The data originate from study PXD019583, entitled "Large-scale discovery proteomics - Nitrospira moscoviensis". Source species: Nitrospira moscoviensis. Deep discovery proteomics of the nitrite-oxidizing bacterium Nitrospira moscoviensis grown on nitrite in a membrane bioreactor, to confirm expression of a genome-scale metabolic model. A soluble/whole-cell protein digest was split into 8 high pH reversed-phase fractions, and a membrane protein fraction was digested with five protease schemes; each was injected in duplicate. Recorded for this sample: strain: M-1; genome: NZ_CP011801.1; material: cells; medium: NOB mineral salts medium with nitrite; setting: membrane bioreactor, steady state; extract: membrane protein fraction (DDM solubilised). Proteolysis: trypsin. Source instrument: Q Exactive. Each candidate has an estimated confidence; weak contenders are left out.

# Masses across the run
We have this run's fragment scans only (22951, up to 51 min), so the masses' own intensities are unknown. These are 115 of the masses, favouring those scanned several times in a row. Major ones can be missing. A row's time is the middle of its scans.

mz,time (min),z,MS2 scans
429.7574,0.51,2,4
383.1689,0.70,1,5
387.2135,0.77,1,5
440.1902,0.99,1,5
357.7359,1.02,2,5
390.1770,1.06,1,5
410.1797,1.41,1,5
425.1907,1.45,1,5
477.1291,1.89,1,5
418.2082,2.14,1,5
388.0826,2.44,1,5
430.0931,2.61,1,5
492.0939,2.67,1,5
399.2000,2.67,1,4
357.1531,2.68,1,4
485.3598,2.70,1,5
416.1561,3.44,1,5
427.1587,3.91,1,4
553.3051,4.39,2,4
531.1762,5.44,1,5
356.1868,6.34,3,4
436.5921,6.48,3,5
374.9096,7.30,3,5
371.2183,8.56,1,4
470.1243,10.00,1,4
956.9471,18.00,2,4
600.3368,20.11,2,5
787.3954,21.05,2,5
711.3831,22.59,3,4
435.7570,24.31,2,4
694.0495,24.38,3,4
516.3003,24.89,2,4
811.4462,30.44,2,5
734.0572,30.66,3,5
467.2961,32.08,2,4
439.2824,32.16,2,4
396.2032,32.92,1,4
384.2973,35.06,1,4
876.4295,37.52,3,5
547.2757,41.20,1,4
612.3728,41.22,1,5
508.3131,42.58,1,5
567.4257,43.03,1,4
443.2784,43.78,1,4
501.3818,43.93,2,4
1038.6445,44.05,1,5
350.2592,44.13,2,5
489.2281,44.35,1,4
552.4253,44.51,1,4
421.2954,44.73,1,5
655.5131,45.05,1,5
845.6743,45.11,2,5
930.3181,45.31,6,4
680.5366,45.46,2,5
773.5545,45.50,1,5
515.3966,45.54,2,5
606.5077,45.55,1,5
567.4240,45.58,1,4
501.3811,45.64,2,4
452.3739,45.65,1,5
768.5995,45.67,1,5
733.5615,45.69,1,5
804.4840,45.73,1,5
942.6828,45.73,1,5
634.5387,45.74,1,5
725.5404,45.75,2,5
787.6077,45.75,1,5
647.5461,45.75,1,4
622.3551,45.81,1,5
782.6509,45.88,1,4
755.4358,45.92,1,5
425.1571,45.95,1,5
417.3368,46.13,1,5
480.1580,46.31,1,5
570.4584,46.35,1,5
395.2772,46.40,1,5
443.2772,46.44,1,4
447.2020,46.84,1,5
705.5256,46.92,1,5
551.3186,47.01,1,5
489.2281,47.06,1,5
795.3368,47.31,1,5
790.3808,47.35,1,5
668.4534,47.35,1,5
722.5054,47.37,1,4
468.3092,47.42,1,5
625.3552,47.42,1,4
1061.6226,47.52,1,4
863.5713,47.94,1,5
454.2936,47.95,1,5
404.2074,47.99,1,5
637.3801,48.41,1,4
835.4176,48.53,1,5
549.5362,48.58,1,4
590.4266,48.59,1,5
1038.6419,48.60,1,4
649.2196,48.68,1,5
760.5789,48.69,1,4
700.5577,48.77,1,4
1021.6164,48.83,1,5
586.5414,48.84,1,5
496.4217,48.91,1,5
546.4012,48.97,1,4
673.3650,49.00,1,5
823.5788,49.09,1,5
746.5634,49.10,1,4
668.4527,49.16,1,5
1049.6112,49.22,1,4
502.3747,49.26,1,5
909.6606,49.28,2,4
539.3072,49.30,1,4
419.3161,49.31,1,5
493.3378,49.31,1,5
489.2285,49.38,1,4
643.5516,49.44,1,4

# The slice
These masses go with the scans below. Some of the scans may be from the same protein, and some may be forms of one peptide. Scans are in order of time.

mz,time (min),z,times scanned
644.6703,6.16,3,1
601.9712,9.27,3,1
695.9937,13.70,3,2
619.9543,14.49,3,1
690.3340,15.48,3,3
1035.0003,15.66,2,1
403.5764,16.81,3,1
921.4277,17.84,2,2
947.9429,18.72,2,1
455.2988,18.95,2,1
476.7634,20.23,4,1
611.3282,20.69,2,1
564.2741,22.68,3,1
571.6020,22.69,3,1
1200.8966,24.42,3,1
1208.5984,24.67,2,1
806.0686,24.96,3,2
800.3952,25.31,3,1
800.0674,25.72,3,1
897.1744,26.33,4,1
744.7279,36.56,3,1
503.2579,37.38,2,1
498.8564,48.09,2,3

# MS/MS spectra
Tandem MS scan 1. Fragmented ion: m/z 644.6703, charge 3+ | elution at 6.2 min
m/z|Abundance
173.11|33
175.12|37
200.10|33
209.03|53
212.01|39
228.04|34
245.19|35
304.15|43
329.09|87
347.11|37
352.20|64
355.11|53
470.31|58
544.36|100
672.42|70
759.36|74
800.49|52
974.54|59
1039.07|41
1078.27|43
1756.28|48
Suggested sequence: KSVQSGGDAQSSQQGLAKR
Posterior probability: 0.90
Source protein: Peptidoglycan-associated protein (pal, A0A0K2GHI3)
Fragment matches: [(175.12, "y1"), (544.36, "y5"), (672.42, "y6"), (800.49, "y7"), (974.54, "y9"), (759.36, "b8"), (470.31, "y4-17"), (200.10, "int(AQ)")]

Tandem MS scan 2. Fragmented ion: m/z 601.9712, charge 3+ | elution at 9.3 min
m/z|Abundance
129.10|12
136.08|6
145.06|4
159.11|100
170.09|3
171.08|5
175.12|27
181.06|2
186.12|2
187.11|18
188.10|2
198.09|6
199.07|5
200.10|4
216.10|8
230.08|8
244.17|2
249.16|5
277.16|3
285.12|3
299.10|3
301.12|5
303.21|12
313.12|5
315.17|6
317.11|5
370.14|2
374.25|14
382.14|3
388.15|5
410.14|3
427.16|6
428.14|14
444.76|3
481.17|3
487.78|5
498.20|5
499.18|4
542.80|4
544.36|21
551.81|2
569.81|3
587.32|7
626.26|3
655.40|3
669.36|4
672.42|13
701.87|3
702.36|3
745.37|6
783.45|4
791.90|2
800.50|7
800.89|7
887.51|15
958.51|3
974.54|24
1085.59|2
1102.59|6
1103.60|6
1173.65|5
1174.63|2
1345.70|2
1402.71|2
Against scan 1, the neutral mass is about 128.10 Da lighter. Recurring here: scan 1's y1, y5, y6 and y9.
Suggested sequence: SVQSGGDAQSSQQGLAKR
Posterior probability: 0.99
Source protein: Peptidoglycan-associated protein (pal, A0A0K2GHI3)
Fragment matches: [(175.12, "y1"), (303.21, "y2"), (374.25, "y3"), (544.36, "y5"), (672.42, "y6"), (887.51, "y8"), (974.54, "y9"), (487.78, "y9(2+)"), (1102.59, "y10"), (551.81, "y10(2+)"), (1173.65, "y11"), (587.32, "y11(2+)"), (1345.70, "y13"), (1402.71, "y14"), (745.37, "y15(2+)"), (187.11, "b2"), (315.17, "b3"), (655.40, "y6-17"), (783.45, "y7-17"), (542.80, "y10-18(2+)"), (800.89, "y16-17(2+)"), (159.11, "a2"), (145.06, "int(SG)"), (188.10, "int(QS-28)"), (198.09, "int(QS-18)"), (200.10, "int(AQ)"), (216.10, "int(QS)"), (230.08, "int(GGD)"), (301.12, "int(GGDA)"), (317.11, "int(SGGD)"), (1103.60, "y10 isotope")]

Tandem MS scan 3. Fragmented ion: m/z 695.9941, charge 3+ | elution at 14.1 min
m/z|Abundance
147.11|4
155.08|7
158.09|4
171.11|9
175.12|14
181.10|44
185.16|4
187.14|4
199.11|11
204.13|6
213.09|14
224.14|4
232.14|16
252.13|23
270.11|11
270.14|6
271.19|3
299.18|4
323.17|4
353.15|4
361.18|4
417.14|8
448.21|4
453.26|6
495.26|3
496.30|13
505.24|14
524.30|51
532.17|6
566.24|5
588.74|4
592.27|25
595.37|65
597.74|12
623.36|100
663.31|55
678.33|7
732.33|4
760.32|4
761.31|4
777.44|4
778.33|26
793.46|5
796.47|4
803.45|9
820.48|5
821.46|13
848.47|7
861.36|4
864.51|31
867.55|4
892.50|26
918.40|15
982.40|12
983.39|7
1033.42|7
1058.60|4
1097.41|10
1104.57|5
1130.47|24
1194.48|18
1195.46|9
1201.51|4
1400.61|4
Suggested sequence: RAAPGAVPTAPDGM(ox)N(deam)ASGSEGR
Posterior probability: 0.99
Source protein: Peptidoglycan-associated protein (pal, A0A0K2GHI3)
Fragment matches: [(175.12, "y1"), (232.14, "y2"), (361.18, "y3"), (181.10, "y3(2+)"), (448.21, "y4"), (505.24, "y5"), (592.27, "y6"), (663.31, "y7"), (778.33, "y8"), (982.40, "y10"), (1097.41, "y11"), (1194.48, "y12"), (597.74, "y12(2+)"), (299.18, "b3"), (453.26, "b5"), (524.30, "b6"), (623.36, "b7"), (821.46, "b9"), (892.50, "b10"), (1104.57, "b12"), (158.09, "y1-17"), (760.32, "y8-18"), (761.31, "y8-17"), (918.40, "y10-64"), (1033.42, "y11-64"), (1130.47, "y12-64"), (588.74, "y12-18(2+)"), (1201.51, "y13-64"), (803.45, "b9-18"), (271.19, "a3"), (496.30, "a6"), (595.37, "a7"), (864.51, "a10"), (155.08, "int(PG)"), (171.11, "int(AV)"), (199.11, "int(PT)"), (213.09, "int(PD)"), (270.11, "int(PDG)"), (417.14, "int(PDGM(ox))"), (532.17, "int(PDGM(ox)N(deam))")]

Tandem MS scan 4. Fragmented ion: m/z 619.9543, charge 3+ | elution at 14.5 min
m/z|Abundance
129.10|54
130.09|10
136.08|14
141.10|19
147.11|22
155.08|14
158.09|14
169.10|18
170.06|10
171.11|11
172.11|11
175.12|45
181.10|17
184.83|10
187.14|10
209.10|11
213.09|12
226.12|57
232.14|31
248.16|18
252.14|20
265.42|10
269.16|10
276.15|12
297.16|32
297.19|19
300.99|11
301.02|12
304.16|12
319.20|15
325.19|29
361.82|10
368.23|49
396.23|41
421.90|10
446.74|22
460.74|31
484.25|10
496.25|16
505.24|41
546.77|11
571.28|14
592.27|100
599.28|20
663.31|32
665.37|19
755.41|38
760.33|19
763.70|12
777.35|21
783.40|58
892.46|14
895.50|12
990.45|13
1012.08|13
Against scan 3, this peptide measures about 228.12 Da lighter. Shared peaks include that scan's y1, y2, y3(2+), y5, y6 and y7.
Suggested sequence: APGAVPTAPDGM(ox)NASGSEGR
Posterior probability: 0.99
Source protein: Peptidoglycan-associated protein (pal, A0A0K2GHI3)
Fragment matches: [(175.12, "y1"), (232.14, "y2"), (181.10, "y3(2+)"), (505.24, "y5"), (592.27, "y6"), (663.31, "y7"), (777.35, "y8"), (169.10, "b2"), (226.12, "b3"), (297.16, "b4"), (396.23, "b5"), (665.37, "b8"), (158.09, "y1-17"), (760.33, "y8-17"), (141.10, "a2"), (269.16, "a4"), (368.23, "a5"), (155.08, "int(PG)"), (171.11, "int(AV)"), (213.09, "int(PD)"), (325.19, "int(PGAV)")]

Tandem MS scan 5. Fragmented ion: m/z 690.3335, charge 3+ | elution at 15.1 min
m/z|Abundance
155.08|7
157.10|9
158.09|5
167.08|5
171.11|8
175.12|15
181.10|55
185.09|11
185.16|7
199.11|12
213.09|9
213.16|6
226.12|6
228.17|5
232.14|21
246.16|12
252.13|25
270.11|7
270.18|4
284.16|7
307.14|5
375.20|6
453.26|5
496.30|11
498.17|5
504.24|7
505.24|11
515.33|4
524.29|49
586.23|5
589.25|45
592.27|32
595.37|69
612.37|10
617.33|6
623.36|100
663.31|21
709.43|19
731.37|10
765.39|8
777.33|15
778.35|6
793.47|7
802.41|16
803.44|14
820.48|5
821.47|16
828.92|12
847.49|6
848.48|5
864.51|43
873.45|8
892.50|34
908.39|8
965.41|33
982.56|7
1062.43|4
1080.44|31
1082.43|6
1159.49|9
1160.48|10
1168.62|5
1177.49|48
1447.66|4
Relative to scan 3, the neutral mass is about 16.98 Da lighter. Recurring here: scan 3's b9, b10, y1, y2, y3(2+), y5, y6 and y7. Moved by the same mass, divided by the ion's charge: that scan's y10 to 965.41, y11 to 1080.44, y12 to 1177.49, y12(2+) to 589.25.
Suggested sequence: RAAPGAVPTAPDGMNASGSEGR
Posterior probability: 0.99
Source protein: Peptidoglycan-associated protein (pal, A0A0K2GHI3)
Fragment matches: [(175.12, "y1"), (232.14, "y2"), (181.10, "y3(2+)"), (505.24, "y5"), (592.27, "y6"), (663.31, "y7"), (908.39, "y9"), (965.41, "y10"), (1080.44, "y11"), (1177.49, "y12"), (589.25, "y12(2+)"), (453.26, "b5"), (524.29, "b6"), (623.36, "b7"), (821.47, "b9"), (892.50, "b10"), (158.09, "y1-17"), (1062.43, "y11-18"), (1159.49, "y12-18"), (1160.48, "y12-17"), (496.30, "a6"), (595.37, "a7"), (793.47, "a9"), (864.51, "a10"), (155.08, "int(PG)"), (171.11, "int(AV)"), (185.09, "int(PD-28)"), (199.11, "int(PT)"), (213.09, "int(PD)"), (226.12, "int(APG)"), (270.11, "int(PDG)"), (586.23, "int(PDGMNA)")]

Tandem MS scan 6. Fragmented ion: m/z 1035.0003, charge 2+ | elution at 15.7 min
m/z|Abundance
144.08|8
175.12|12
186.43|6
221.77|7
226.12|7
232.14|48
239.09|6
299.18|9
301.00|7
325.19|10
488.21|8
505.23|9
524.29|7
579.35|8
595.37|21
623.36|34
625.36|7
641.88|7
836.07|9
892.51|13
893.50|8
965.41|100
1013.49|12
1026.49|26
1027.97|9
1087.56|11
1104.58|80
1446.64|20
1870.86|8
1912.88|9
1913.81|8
Same neutral mass as scan 5, at another charge. Recurring here: that scan's b6, b7, b10, y1, y2 and y10.
Suggested sequence: RAAPGAVPTAPDGMNASGSEGR
Posterior probability: 0.90
Source protein: Peptidoglycan-associated protein (pal, A0A0K2GHI3)
Fragment matches: [(175.12, "y1"), (232.14, "y2"), (965.41, "y10"), (1446.64, "y15"), (1912.88, "y21"), (299.18, "b3"), (524.29, "b6"), (623.36, "b7"), (892.51, "b10"), (1104.58, "b12"), (488.21, "y5-17"), (1087.56, "b12-17"), (595.37, "a7"), (1026.49, "precursor-17(2+)"), (226.12, "int(APG)"), (325.19, "int(PGAV)")]

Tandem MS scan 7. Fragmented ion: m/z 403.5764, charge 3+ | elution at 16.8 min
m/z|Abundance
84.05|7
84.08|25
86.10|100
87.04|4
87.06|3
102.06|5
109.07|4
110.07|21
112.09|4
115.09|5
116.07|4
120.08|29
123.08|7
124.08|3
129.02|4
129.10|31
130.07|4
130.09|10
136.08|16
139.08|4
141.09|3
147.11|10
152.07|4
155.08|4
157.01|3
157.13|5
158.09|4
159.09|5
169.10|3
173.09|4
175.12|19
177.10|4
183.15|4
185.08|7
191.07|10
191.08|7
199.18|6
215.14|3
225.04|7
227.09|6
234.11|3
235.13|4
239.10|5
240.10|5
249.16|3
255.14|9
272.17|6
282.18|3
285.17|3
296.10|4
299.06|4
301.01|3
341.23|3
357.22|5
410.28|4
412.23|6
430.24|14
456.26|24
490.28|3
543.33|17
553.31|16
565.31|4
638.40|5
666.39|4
Suggested sequence: ARLDPILGTPR
Posterior probability: 0.99
Source protein: Nucleotidyl transferase AbiEii/AbiGii toxin family protein (NITMOv2_3122, A0A0K2GEZ1)
Fragment matches: [(175.12, "y1"), (272.17, "y2"), (430.24, "y4"), (543.33, "y5"), (341.23, "b3"), (456.26, "b4"), (553.31, "b5"), (158.09, "y1-17"), (255.14, "y2-17"), (412.23, "y4-18"), (638.40, "y6-18"), (86.10, "imm L/I"), (112.09, "imm R-17")]

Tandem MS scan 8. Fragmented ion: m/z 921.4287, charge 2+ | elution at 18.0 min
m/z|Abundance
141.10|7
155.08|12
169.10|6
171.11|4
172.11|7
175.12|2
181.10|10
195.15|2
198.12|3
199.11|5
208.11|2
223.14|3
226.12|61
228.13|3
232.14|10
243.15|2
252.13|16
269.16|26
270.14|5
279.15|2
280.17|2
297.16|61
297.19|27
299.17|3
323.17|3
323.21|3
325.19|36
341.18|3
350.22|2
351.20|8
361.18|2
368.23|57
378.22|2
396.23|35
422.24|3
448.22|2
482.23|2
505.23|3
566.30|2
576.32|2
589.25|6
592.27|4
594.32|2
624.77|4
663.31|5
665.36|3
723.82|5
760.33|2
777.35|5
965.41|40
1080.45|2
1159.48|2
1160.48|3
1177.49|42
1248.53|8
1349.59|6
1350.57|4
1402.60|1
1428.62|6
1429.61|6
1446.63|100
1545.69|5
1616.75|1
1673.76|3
Against scan 4, the neutral mass is about 16.00 Da lighter. Recurring here: scan 4's b5, b8, y1, y2, y5, y6, y7 and y8.
Suggested sequence: APGAVPTAPDGMNASGSEGR
Posterior probability: 0.99
Source protein: Peptidoglycan-associated protein (pal, A0A0K2GHI3)
Fragment matches: [(175.12, "y1"), (232.14, "y2"), (361.18, "y3"), (448.22, "y4"), (505.23, "y5"), (592.27, "y6"), (663.31, "y7"), (777.35, "y8"), (965.41, "y10"), (1080.45, "y11"), (1177.49, "y12"), (589.25, "y12(2+)"), (1248.53, "y13"), (624.77, "y13(2+)"), (1349.59, "y14"), (1446.63, "y15"), (723.82, "y15(2+)"), (1545.69, "y16"), (1616.75, "y17"), (1673.76, "y18"), (169.10, "b2"), (226.12, "b3"), (297.16, "b4"), (396.23, "b5"), (594.32, "b7"), (665.36, "b8"), (760.33, "y8-17"), (1159.48, "y12-18"), (1428.62, "y15-18"), (1429.61, "y15-17"), (208.11, "b3-18"), (279.15, "b4-18"), (378.22, "b5-18"), (141.10, "a2"), (198.12, "a3"), (269.16, "a4"), (368.23, "a5"), (155.08, "int(PG)"), (171.11, "int(AV)"), (181.10, "int(PT-18)"), (199.11, "int(PT)"), (228.13, "int(GAV)"), (325.19, "int(PGAV)"), (422.24, "int(PGAVP)"), (482.23, "int(PTAPD)")]

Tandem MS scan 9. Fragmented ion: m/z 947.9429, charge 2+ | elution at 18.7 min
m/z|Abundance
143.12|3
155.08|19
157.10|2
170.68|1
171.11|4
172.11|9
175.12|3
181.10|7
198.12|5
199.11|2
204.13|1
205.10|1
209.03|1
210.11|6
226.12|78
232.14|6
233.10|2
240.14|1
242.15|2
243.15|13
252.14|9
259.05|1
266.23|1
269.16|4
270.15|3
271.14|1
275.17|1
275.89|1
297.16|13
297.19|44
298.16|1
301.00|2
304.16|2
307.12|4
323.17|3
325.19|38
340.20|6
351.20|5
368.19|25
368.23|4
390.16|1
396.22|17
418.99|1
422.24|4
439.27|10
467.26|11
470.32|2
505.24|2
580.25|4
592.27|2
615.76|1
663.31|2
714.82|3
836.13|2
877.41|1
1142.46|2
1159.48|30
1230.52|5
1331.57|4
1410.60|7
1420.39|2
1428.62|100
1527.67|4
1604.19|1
Compared with scan 8, this peptide measures about 53.03 Da heavier. The peaks in common include scan 8's y1, y2, y5, y6 and y7. Moved by the same mass, divided by the ion's charge: scan 8's y12 to 1230.52 (y13 here), y12(2+) to 615.76 (y13(2+) here).
Suggested sequence: AAPGAVPTAPD(-h2o)GMNASGSEGR
Posterior probability: 0.80
Source protein: Peptidoglycan-associated protein (pal, A0A0K2GHI3), if the peptide is right
Fragment matches: [(175.12, "y1"), (232.14, "y2"), (505.24, "y5"), (592.27, "y6"), (663.31, "y7"), (1159.48, "y12"), (580.25, "y12(2+)"), (1230.52, "y13"), (615.76, "y13(2+)"), (1331.57, "y14"), (1428.62, "y15"), (714.82, "y15(2+)"), (240.14, "b3"), (297.16, "b4"), (368.19, "b5"), (467.26, "b6"), (1142.46, "y12-17"), (1410.60, "y15-18"), (269.16, "a4"), (340.20, "a5"), (439.27, "a6"), (143.12, "int(AV-28)"), (155.08, "int(PG)"), (171.11, "int(AV)"), (181.10, "int(PT-18)"), (199.11, "int(PT)"), (226.12, "int(APG)"), (252.14, "int(PTA-18)"), (270.15, "int(PTA)"), (325.19, "int(PGAV)"), (422.24, "int(PGAVP)")]

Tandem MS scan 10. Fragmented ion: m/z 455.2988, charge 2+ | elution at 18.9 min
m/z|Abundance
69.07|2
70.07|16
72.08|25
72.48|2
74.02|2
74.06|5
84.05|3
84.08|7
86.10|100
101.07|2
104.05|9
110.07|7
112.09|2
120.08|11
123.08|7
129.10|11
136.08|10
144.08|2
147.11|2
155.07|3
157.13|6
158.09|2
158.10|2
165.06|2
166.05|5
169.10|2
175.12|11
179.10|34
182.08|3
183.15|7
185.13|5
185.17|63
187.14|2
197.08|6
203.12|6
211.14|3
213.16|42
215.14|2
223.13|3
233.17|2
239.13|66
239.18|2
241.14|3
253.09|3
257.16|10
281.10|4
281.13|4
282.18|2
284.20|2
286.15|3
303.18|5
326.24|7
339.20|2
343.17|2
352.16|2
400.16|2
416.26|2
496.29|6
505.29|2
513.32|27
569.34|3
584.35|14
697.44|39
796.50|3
Suggested sequence: IVLAPIGAR
Posterior probability: 0.99
Source protein: Uncharacterized protein (NITMOv2_1145, A0A0K2G9C9)
Fragment matches: [(175.12, "y1"), (303.18, "y3"), (416.26, "y4"), (513.32, "y5"), (257.16, "y5(2+)"), (584.35, "y6"), (697.44, "y7"), (796.50, "y8"), (213.16, "b2"), (326.24, "b3"), (158.09, "y1-17"), (286.15, "y3-17"), (496.29, "y5-17"), (185.17, "a2"), (157.13, "int(LA-28)"), (169.10, "int(AP)"), (183.15, "int(PI-28)"), (185.13, "int(LA)"), (211.14, "int(PI)"), (282.18, "int(LAP)"), (284.20, "int(VLA)"), (339.20, "int(APIG)"), (70.07, "imm P"), (72.08, "imm V"), (86.10, "imm L/I"), (112.09, "imm R-17")]

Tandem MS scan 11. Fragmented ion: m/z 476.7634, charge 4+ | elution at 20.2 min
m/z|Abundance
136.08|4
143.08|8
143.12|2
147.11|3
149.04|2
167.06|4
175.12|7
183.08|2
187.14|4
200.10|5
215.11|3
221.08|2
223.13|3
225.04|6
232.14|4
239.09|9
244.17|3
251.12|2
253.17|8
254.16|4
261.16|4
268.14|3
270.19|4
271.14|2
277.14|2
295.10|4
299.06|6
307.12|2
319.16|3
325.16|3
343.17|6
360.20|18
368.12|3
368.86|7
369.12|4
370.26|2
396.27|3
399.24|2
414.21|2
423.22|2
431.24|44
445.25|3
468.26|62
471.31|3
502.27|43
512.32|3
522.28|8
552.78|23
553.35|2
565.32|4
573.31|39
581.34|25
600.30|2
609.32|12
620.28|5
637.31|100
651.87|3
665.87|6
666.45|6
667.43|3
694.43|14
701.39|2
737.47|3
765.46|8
Suggested sequence: AAGAKIRVTDFEENLAAK
Posterior probability: 0.35
Source protein: Nucleotidyl transferase AbiEii/AbiGii toxin family protein (NITMOv2_3122, A0A0K2GEZ1), if the peptide is right
Fragment matches: [(147.11, "y1"), (143.08, "b2"), (200.10, "b3"), (271.14, "b4"), (399.24, "b5"), (512.32, "b6")]

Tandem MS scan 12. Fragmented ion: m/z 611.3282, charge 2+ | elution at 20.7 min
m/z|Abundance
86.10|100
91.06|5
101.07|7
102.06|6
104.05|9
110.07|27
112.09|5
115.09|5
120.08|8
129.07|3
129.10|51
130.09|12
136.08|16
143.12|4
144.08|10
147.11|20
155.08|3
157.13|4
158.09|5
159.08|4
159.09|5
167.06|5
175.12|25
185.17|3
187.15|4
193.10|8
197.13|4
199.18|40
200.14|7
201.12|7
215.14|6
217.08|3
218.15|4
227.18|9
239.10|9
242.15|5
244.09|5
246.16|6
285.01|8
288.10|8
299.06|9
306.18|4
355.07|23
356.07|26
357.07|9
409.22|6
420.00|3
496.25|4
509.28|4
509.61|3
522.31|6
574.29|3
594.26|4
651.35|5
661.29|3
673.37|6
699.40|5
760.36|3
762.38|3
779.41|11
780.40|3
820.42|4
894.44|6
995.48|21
Suggested sequence: LITDQELYAR
Posterior probability: 0.99
Source protein: Putative ABC transporter, periplasmic substrate-binding protein, MCE domain-containing (NITMOv2_1751, A0A0K2GB24)
Fragment matches: [(175.12, "y1"), (246.16, "y2"), (409.22, "y3"), (522.31, "y4"), (651.35, "y5"), (779.41, "y6"), (894.44, "y7"), (995.48, "y8"), (227.18, "b2"), (158.09, "y1-17"), (762.38, "y6-17"), (199.18, "a2"), (86.10, "imm L/I"), (101.07, "imm Q"), (102.06, "imm E"), (112.09, "imm R-17"), (136.08, "imm Y")]

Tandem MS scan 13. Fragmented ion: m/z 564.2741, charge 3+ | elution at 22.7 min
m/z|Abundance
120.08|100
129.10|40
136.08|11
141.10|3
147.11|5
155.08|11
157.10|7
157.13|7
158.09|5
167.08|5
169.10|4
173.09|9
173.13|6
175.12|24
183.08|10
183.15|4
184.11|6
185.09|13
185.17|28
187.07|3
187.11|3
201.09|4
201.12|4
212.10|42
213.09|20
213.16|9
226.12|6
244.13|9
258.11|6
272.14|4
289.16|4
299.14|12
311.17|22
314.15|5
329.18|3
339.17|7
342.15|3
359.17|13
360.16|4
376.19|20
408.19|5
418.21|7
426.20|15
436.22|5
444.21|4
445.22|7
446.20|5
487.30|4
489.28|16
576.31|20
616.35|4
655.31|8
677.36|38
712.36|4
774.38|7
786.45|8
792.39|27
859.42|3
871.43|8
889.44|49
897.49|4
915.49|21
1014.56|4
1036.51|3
Suggested sequence: EAGVSPNFPDTSLSNR
Posterior probability: 0.99
Source protein: Peptidoglycan-associated protein (pal, A0A0K2GHI3)
Fragment matches: [(175.12, "y1"), (289.16, "y2"), (376.19, "y3"), (489.28, "y4"), (576.31, "y5"), (677.36, "y6"), (792.39, "y7"), (889.44, "y8"), (445.22, "y8(2+)"), (1036.51, "y9"), (201.09, "b2"), (258.11, "b3"), (444.21, "b5"), (655.31, "b7"), (158.09, "y1-17"), (272.14, "y2-17"), (359.17, "y3-17"), (774.38, "y7-18"), (871.43, "y8-18"), (436.22, "y8-18(2+)"), (183.08, "b2-18"), (339.17, "b4-18"), (426.20, "b5-18"), (173.09, "a2"), (129.10, "int(GV-28)"), (157.10, "int(GV)"), (167.08, "int(SP-18)"), (169.10, "int(VS-18)"), (173.13, "int(SL-28)"), (184.11, "int(PN-28)"), (185.09, "int(SP)"), (187.11, "int(VS)"), (201.12, "int(SL)"), (212.10, "int(PN)"), (213.09, "int(PD)"), (226.12, "int(GVS-18)"), (244.13, "int(GVS)"), (299.14, "int(SPN)"), (446.20, "int(SPNF)"), (120.08, "imm F")]
Probable second peptide in the scan: IVEGLEQLAR, 2+, precursor 564.33. Ions: b2 213.16, y4 487.30, y7 786.45, y8 915.49, y9 1014.56

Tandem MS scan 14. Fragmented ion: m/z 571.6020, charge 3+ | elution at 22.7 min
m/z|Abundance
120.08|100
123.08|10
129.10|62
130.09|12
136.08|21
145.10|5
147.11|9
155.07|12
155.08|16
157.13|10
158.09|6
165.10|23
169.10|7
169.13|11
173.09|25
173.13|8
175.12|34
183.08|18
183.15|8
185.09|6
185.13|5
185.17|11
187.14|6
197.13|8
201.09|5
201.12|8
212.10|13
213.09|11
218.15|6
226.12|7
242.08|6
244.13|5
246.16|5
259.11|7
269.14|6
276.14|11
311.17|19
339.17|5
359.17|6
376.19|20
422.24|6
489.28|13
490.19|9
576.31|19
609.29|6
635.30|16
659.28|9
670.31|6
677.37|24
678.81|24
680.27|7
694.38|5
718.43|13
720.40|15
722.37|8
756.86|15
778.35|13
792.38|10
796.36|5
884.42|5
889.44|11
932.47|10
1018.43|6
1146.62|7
Relative to scan 13, the neutral mass is about 21.98 Da heavier. Recurring here: scan 13's b2, y1, y3, y4, y5 and y6.
Suggested sequence: EAGVSPNFPDTSLSNR with a sodium ion in place of a proton (+21.982 Da) (unlocalised)
Posterior probability: 0.90
Source protein: Peptidoglycan-associated protein (pal, A0A0K2GHI3)
Fragment matches: [(175.12, "y1"), (376.19, "y3"), (489.28, "y4"), (576.31, "y5"), (677.37, "y6"), (635.30, "y11(2+)"), (678.81, "y12(2+)"), (756.86, "y14(2+)"), (792.38, "y15(2+)"), (201.09, "b2"), (158.09, "y1-17"), (359.17, "y3-17"), (796.36, "y7-18"), (670.31, "y12-17(2+)"), (183.08, "b2-18"), (339.17, "b4-18"), (1018.43, "b10-18"), (173.09, "a2"), (173.13, "int(SL-28)"), (185.09, "int(SP)"), (201.12, "int(SL)"), (212.10, "int(PN)"), (226.12, "int(GVS-18)"), (244.13, "int(GVS)"), (120.08, "imm F")]

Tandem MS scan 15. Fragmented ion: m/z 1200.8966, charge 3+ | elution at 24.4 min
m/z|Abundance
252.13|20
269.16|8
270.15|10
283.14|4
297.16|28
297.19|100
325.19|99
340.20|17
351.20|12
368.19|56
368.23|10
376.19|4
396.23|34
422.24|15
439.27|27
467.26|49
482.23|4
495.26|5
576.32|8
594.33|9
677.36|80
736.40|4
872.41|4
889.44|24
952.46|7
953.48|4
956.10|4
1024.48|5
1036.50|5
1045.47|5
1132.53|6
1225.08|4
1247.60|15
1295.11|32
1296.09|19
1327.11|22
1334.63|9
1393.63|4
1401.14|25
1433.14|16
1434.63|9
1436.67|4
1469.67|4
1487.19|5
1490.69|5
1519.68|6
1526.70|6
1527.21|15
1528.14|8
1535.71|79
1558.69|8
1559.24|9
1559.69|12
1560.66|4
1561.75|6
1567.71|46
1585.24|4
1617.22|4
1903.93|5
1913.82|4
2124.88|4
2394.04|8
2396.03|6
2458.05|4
Relative to scan 13, the neutral mass is about 1909.87 Da heavier. Recurring here: scan 13's y3, y5, y6, y8 and y9.
Suggested sequence: AAPGAVPTAPDGM(ox)NASGSEGREAGVSPNFPDTSLSNR
Posterior probability: 0.90
Source protein: Peptidoglycan-associated protein (pal, A0A0K2GHI3)
Fragment matches: [(376.19, "y3"), (576.32, "y5"), (677.36, "y6"), (889.44, "y8"), (1036.50, "y9"), (1247.60, "y11"), (1334.63, "y12"), (1561.75, "y15"), (1903.93, "y18"), (952.46, "y18(2+)"), (1132.53, "y22(2+)"), (1225.08, "y24(2+)"), (1327.11, "y26(2+)"), (1433.14, "y28(2+)"), (1567.71, "y31(2+)"), (297.16, "b4"), (368.19, "b5"), (467.26, "b6"), (736.40, "b9"), (872.41, "y8-17"), (1401.14, "y28-64(2+)"), (1535.71, "y31-64(2+)"), (1558.69, "y31-18(2+)"), (269.16, "a4"), (340.20, "a5"), (439.27, "a6"), (252.13, "int(PTA-18)"), (270.15, "int(PTA)"), (325.19, "int(PGAV)"), (422.24, "int(PGAVP)"), (482.23, "int(PTAPD)")]

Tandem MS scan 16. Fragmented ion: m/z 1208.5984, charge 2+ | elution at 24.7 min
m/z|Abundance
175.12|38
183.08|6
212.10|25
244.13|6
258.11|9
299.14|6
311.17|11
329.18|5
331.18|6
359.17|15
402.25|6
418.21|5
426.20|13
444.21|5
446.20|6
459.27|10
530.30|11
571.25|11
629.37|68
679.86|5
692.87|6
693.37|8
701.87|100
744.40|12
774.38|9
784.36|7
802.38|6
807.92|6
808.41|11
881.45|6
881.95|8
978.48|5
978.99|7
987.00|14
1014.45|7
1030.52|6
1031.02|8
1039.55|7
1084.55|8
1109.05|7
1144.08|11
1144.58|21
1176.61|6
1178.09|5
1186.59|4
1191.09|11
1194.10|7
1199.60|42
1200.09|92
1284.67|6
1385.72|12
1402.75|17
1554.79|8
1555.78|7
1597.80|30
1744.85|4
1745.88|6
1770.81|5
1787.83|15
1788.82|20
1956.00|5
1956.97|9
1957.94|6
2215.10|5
Against scan 13, the neutral mass is about 725.38 Da heavier. Shared peaks include that scan's b3, b5 and y1. Moved by the same mass, divided by the ion's charge: scan 13's y6 to 1402.75 (y14 here), y8(2+) to 807.92 (y16(2+) here).
Suggested sequence: EAGVSPNFPDTSLSNRDVAGGGLR
Posterior probability: 0.99
Source protein: Peptidoglycan-associated protein (pal, A0A0K2GHI3)
Fragment matches: [(175.12, "y1"), (402.25, "y4"), (459.27, "y5"), (530.30, "y6"), (629.37, "y7"), (744.40, "y8"), (1402.75, "y14"), (701.87, "y14(2+)"), (807.92, "y16(2+)"), (881.45, "y17(2+)"), (987.00, "y19(2+)"), (1030.52, "y20(2+)"), (1144.08, "y23(2+)"), (258.11, "b3"), (444.21, "b5"), (802.38, "b8"), (1014.45, "b10"), (1787.83, "b17"), (1957.94, "b19"), (1084.55, "y11-17"), (1284.67, "y13-17"), (1385.72, "y14-17"), (692.87, "y14-18(2+)"), (693.37, "y14-17(2+)"), (1597.80, "y16-17"), (978.48, "y19-17(2+)"), (183.08, "b2-18"), (426.20, "b5-18"), (784.36, "b8-18"), (1770.81, "b17-17"), (774.38, "a8"), (1199.60, "precursor-18(2+)"), (1200.09, "precursor-17(2+)"), (212.10, "int(PN)"), (244.13, "int(GVS)"), (299.14, "int(SPN)"), (359.17, "int(PNF)"), (446.20, "int(SPNF)"), (571.25, "int(PNFPD)"), (808.41, "y16(2+) isotope"), (881.95, "y17(2+) isotope"), (978.99, "y19-17(2+) isotope"), (1031.02, "y20(2+) isotope"), (1144.58, "y23(2+) isotope"), (1788.82, "b17 isotope")]

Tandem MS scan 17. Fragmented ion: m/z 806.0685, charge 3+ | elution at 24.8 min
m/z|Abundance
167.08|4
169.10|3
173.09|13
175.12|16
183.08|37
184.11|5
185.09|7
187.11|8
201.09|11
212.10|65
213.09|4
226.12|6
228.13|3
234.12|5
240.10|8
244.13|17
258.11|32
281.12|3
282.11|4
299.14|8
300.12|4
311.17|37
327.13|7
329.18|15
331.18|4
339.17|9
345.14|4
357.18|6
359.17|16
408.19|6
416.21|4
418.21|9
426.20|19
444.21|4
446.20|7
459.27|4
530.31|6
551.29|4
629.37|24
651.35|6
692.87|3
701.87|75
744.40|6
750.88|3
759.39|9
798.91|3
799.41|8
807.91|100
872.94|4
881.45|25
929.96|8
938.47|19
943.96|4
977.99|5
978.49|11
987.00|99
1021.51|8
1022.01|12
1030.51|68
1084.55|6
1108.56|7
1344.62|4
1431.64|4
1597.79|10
The same neutral mass as scan 16, at another charge and at about the same time. Shared peaks include that scan's y6, y7, y8, y14(2+), y16(2+), y17(2+), y19(2+) and y20(2+).
Suggested sequence: EAGVSPNFPDTSLSNRDVAGGGLR
Posterior probability: 0.99
Source protein: Peptidoglycan-associated protein (pal, A0A0K2GHI3)
Fragment matches: [(175.12, "y1"), (459.27, "y5"), (530.31, "y6"), (629.37, "y7"), (744.40, "y8"), (551.29, "y11(2+)"), (651.35, "y13(2+)"), (701.87, "y14(2+)"), (759.39, "y15(2+)"), (807.91, "y16(2+)"), (881.45, "y17(2+)"), (938.47, "y18(2+)"), (987.00, "y19(2+)"), (1030.51, "y20(2+)"), (1108.56, "y22(2+)"), (201.09, "b2"), (258.11, "b3"), (357.18, "b4"), (444.21, "b5"), (943.96, "b18(2+)"), (1084.55, "y11-17"), (692.87, "y14-18(2+)"), (750.88, "y15-17(2+)"), (1597.79, "y16-17"), (798.91, "y16-18(2+)"), (799.41, "y16-17(2+)"), (872.94, "y17-17(2+)"), (929.96, "y18-17(2+)"), (977.99, "y19-18(2+)"), (978.49, "y19-17(2+)"), (1021.51, "y20-18(2+)"), (1022.01, "y20-17(2+)"), (183.08, "b2-18"), (240.10, "b3-18"), (339.17, "b4-18"), (426.20, "b5-18"), (173.09, "a2"), (329.18, "a4"), (416.21, "a5"), (167.08, "int(SP-18)"), (169.10, "int(VS-18)"), (184.11, "int(PN-28)"), (185.09, "int(SP)"), (187.11, "int(VS)"), (212.10, "int(PN)"), (213.09, "int(PD)"), (226.12, "int(GVS-18)"), (228.13, "int(AGV)"), (244.13, "int(GVS)"), (281.12, "int(SPN-18)"), (299.14, "int(SPN)"), (359.17, "int(PNF)"), (446.20, "int(SPNF)")]

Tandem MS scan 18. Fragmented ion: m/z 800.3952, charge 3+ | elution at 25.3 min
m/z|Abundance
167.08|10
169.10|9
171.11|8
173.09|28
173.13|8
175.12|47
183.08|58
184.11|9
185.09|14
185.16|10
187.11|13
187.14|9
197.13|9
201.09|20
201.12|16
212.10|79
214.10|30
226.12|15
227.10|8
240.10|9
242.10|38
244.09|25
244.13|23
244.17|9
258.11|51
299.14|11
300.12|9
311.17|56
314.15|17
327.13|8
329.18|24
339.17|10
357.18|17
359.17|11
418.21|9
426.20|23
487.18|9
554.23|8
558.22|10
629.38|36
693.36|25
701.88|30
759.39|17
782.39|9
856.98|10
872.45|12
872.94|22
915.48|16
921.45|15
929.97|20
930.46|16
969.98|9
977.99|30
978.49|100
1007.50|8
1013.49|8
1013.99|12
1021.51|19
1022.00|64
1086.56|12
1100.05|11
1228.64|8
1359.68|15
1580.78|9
Suggested sequence: EAGVSPNFPDTSLSN(-nh3)RDVAGGGLR
Posterior probability: 0.30
Source protein: Peptidoglycan-associated protein (pal, A0A0K2GHI3), if the peptide is right
Fragment matches: [(175.12, "y1"), (629.38, "y7"), (693.36, "y14(2+)"), (872.94, "y17(2+)"), (978.49, "y19(2+)"), (1022.00, "y20(2+)"), (1100.05, "y22(2+)"), (201.09, "b2"), (258.11, "b3"), (357.18, "b4"), (1580.78, "y16-17"), (921.45, "y18-17(2+)"), (1013.49, "y20-17(2+)"), (183.08, "b2-18"), (240.10, "b3-18"), (339.17, "b4-18"), (426.20, "b5-18"), (173.09, "a2"), (329.18, "a4"), (167.08, "int(SP-18)"), (169.10, "int(VS-18)"), (171.11, "int(VA)"), (173.13, "int(SL-28)"), (184.11, "int(PN-28)"), (185.09, "int(SP)"), (187.11, "int(VS)"), (201.12, "int(SL)"), (212.10, "int(PN)"), (226.12, "int(GVS-18)"), (244.13, "int(GVS)"), (299.14, "int(SPN)"), (359.17, "int(PNF)"), (1013.99, "y20-17(2+) isotope")]

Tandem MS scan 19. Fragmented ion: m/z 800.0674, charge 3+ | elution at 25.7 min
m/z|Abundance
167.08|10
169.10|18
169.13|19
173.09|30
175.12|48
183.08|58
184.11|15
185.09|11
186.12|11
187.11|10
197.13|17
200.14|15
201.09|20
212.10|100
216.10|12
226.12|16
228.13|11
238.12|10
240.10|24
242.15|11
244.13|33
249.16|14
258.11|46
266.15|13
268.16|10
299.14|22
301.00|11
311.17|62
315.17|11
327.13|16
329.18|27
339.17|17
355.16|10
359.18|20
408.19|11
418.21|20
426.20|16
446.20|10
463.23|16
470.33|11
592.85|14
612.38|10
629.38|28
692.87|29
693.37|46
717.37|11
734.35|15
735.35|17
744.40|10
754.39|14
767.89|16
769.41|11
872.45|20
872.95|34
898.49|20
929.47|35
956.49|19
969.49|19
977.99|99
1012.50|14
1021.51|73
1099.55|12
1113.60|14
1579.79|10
Suggested sequence: EAGVSPNFPDT(-h2o)SLSNRDVAGGGLR
Posterior probability: 0.15
Other candidates: EAGVSPNFPDTSLS(-h2o)NRDVAGGGLR [0.10]; EAGVSPNFPDTS(-h2o)LSNRDVAGGGLR [0.10]
Source protein: Peptidoglycan-associated protein (pal, A0A0K2GHI3), if the peptide is right
Fragment matches (first sequence): [(175.12, "y1"), (629.38, "y7"), (744.40, "y8"), (692.87, "y14(2+)"), (872.45, "y17(2+)"), (929.47, "y18(2+)"), (977.99, "y19(2+)"), (1021.51, "y20(2+)"), (1099.55, "y22(2+)"), (201.09, "b2"), (258.11, "b3"), (1579.79, "y16-17"), (969.49, "y19-17(2+)"), (1012.50, "y20-18(2+)"), (183.08, "b2-18"), (240.10, "b3-18"), (339.17, "b4-18"), (426.20, "b5-18"), (173.09, "a2"), (167.08, "int(SP-18)"), (169.10, "int(VS-18)"), (184.11, "int(PN-28)"), (185.09, "int(SP)"), (187.11, "int(VS)"), (212.10, "int(PN)"), (226.12, "int(GVS-18)"), (228.13, "int(AGV)"), (244.13, "int(GVS)"), (299.14, "int(SPN)"), (315.17, "int(LSN)"), (359.18, "int(PNF)"), (446.20, "int(SPNF)"), (693.37, "y14(2+) isotope"), (872.95, "y17(2+) isotope")]

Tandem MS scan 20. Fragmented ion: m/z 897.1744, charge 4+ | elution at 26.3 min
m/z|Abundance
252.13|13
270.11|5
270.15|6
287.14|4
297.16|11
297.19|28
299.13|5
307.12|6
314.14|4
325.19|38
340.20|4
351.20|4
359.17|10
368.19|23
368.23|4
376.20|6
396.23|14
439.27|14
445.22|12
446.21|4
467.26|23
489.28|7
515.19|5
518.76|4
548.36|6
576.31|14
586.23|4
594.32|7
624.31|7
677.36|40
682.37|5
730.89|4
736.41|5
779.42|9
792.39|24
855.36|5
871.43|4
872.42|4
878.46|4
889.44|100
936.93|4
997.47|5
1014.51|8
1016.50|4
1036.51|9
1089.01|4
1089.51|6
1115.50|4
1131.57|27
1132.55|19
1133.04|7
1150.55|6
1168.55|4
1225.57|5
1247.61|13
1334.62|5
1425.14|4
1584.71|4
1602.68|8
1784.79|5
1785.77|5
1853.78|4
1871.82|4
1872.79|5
Suggested sequence: AAPGAVPTAPDGMN(deam)ASGSEGREAGVSPNFPDTSLSNR
Posterior probability: 0.40
Other candidates: AAPGAVPTAPDGMNASGSEGR(cit)EAGVSPNFPDTSLSNR [0.20]; AAPGAVPTAPDGMNASGSEGREAGVSPNFPDTSLSNR with an M+1 precursor [0.10]
Source protein: Peptidoglycan-associated protein (pal, A0A0K2GHI3), if the peptide is right
Fragment matches (first sequence): [(376.20, "y3"), (489.28, "y4"), (576.31, "y5"), (677.36, "y6"), (792.39, "y7"), (889.44, "y8"), (445.22, "y8(2+)"), (1036.51, "y9"), (518.76, "y9(2+)"), (1150.55, "y10"), (1247.61, "y11"), (624.31, "y11(2+)"), (1334.62, "y12"), (1089.01, "y21(2+)"), (1225.57, "y24(2+)"), (297.16, "b4"), (368.19, "b5"), (467.26, "b6"), (736.41, "b9"), (359.17, "y3-17"), (871.43, "y8-18"), (872.42, "y8-17"), (1132.55, "y10-18"), (340.20, "a5"), (439.27, "a6"), (252.13, "int(PTA-18)"), (270.11, "int(PDG)"), (270.15, "int(PTA)"), (299.13, "int(SPN)"), (325.19, "int(PGAV)"), (446.21, "int(SPNF)"), (1089.51, "y21(2+) isotope")]

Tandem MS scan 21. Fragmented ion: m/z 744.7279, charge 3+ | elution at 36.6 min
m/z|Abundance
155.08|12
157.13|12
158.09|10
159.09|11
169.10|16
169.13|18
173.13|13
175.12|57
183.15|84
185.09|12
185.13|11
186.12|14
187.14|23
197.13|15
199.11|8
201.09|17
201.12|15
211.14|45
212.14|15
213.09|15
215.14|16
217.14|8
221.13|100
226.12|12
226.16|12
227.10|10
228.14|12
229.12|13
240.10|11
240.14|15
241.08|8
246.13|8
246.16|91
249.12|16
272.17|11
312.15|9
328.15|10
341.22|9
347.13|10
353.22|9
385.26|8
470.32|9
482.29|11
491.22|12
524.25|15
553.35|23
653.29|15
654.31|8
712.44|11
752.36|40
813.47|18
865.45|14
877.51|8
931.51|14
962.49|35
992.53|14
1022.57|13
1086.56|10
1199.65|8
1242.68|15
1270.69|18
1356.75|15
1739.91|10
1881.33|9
Suggested sequence: TFNEDLRPLLAPIVEYDAR
Posterior probability: 0.99
Source protein: Nucleotidyl transferase AbiEii/AbiGii toxin family protein (NITMOv2_3122, A0A0K2GEZ1)
Fragment matches: [(175.12, "y1"), (246.16, "y2"), (524.25, "y4"), (653.29, "y5"), (752.36, "y6"), (865.45, "y7"), (962.49, "y8"), (1356.75, "y12"), (813.47, "y14(2+)"), (992.53, "y17(2+)"), (249.12, "b2"), (1086.56, "b9"), (1199.65, "b10"), (1270.69, "b11"), (158.09, "y1-17"), (1242.68, "y11-17"), (221.13, "a2"), (157.13, "int(LA-28)"), (169.10, "int(AP)"), (183.15, "int(PL-28)"), (185.13, "int(LA)"), (201.12, "int(DL-28)"), (211.14, "int(PL)"), (229.12, "int(DL)")]

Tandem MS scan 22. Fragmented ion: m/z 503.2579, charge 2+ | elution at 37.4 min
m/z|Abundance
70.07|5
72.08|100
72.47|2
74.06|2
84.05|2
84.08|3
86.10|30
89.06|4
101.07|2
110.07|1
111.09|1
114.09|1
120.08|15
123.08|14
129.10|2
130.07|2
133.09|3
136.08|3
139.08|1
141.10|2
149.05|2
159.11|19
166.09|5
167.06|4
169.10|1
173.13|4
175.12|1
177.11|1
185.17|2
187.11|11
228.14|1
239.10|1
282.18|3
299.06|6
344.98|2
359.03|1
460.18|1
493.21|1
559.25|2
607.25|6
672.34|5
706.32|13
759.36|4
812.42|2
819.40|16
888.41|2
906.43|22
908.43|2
Suggested sequence: no confident match

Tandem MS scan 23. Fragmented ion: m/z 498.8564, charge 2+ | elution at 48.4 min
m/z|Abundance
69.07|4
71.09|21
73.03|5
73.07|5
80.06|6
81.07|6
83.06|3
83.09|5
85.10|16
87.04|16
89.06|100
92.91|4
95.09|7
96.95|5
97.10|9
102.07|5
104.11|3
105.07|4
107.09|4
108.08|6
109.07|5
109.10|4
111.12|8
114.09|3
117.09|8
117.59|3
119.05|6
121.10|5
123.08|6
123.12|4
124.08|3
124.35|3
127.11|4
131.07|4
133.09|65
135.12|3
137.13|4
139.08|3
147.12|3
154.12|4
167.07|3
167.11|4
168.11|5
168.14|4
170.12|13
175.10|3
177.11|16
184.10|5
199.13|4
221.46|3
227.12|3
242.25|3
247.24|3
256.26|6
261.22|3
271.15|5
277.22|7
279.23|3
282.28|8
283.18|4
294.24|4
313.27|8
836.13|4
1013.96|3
Suggested sequence: no confident match

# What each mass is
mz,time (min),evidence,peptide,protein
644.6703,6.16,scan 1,KSVQSGGDAQSSQQGLAKR,pal
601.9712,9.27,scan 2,SVQSGGDAQSSQQGLAKR,pal
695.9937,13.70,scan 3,RAAPGAVPTAPDGM(ox)N(deam)ASGSEGR,pal
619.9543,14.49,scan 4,APGAVPTAPDGM(ox)NASGSEGR,pal
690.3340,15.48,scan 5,RAAPGAVPTAPDGMNASGSEGR,pal
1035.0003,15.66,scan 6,RAAPGAVPTAPDGMNASGSEGR,pal
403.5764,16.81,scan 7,ARLDPILGTPR,Nucleotidyl transferase AbiEii/AbiGii toxin family protein (A0A0K2GEZ1)
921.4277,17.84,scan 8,APGAVPTAPDGMNASGSEGR,pal
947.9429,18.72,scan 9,AAPGAVPTAPD(-h2o)GMNASGSEGR (uncertain),"pal, if the peptide is right"
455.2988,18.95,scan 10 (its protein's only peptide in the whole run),IVLAPIGAR,Uncharacterized protein (A0A0K2G9C9) (rests on one peptide)
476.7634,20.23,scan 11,AAGAKIRVTDFEENLAAK (only a guess),"Nucleotidyl transferase AbiEii/AbiGii toxin family protein (A0A0K2GEZ1), if the peptide is right"
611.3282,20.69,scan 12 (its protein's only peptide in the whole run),LITDQELYAR,"Putative ABC transporter, periplasmic substrate-binding protein, MCE domain-containing (A0A0K2GB24) (rests on one peptide)"
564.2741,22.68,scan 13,EAGVSPNFPDTSLSNR,pal
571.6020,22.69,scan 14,EAGVSPNFPDTSLSNR with a sodium ion in place of a proton (+21.982 Da); the site is not settled,pal
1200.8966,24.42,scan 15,AAPGAVPTAPDGM(ox)NASGSEGREAGVSPNFPDTSLSNR,pal
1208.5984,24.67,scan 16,EAGVSPNFPDTSLSNRDVAGGGLR,pal
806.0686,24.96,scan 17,EAGVSPNFPDTSLSNRDVAGGGLR,pal
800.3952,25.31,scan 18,EAGVSPNFPDTSLSN(-nh3)RDVAGGGLR (only a guess),"pal, if the peptide is right"
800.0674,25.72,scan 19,EAGVSPNFPDT(-h2o)SLSNRDVAGGGLR (only a guess),"pal, if the peptide is right"
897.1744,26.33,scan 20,AAPGAVPTAPDGMN(deam)ASGSEGREAGVSPNFPDTSLSNR (only a guess),"pal, if the peptide is right"
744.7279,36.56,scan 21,TFNEDLRPLLAPIVEYDAR,Nucleotidyl transferase AbiEii/AbiGii toxin family protein (A0A0K2GEZ1)
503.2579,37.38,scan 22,unassigned,-
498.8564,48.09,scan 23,unassigned,-

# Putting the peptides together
- Scans 1, 2, 3, 4, 5, 6, 8, 13, 14, 15, 16 and 17: 7 peptides of Peptidoglycan-associated protein (pal, A0A0K2GHI3). These scans cover residues 27-90 of its 246 residues. Scans 9, 18, 19 and 20 may belong here too.
- Scans 7 and 21: 2 peptides of Nucleotidyl transferase AbiEii/AbiGii toxin family protein (NITMOv2_3122, A0A0K2GEZ1). These scans cover residues 87-97 and 230-248 of its 262 residues. Scan 11 may belong here too.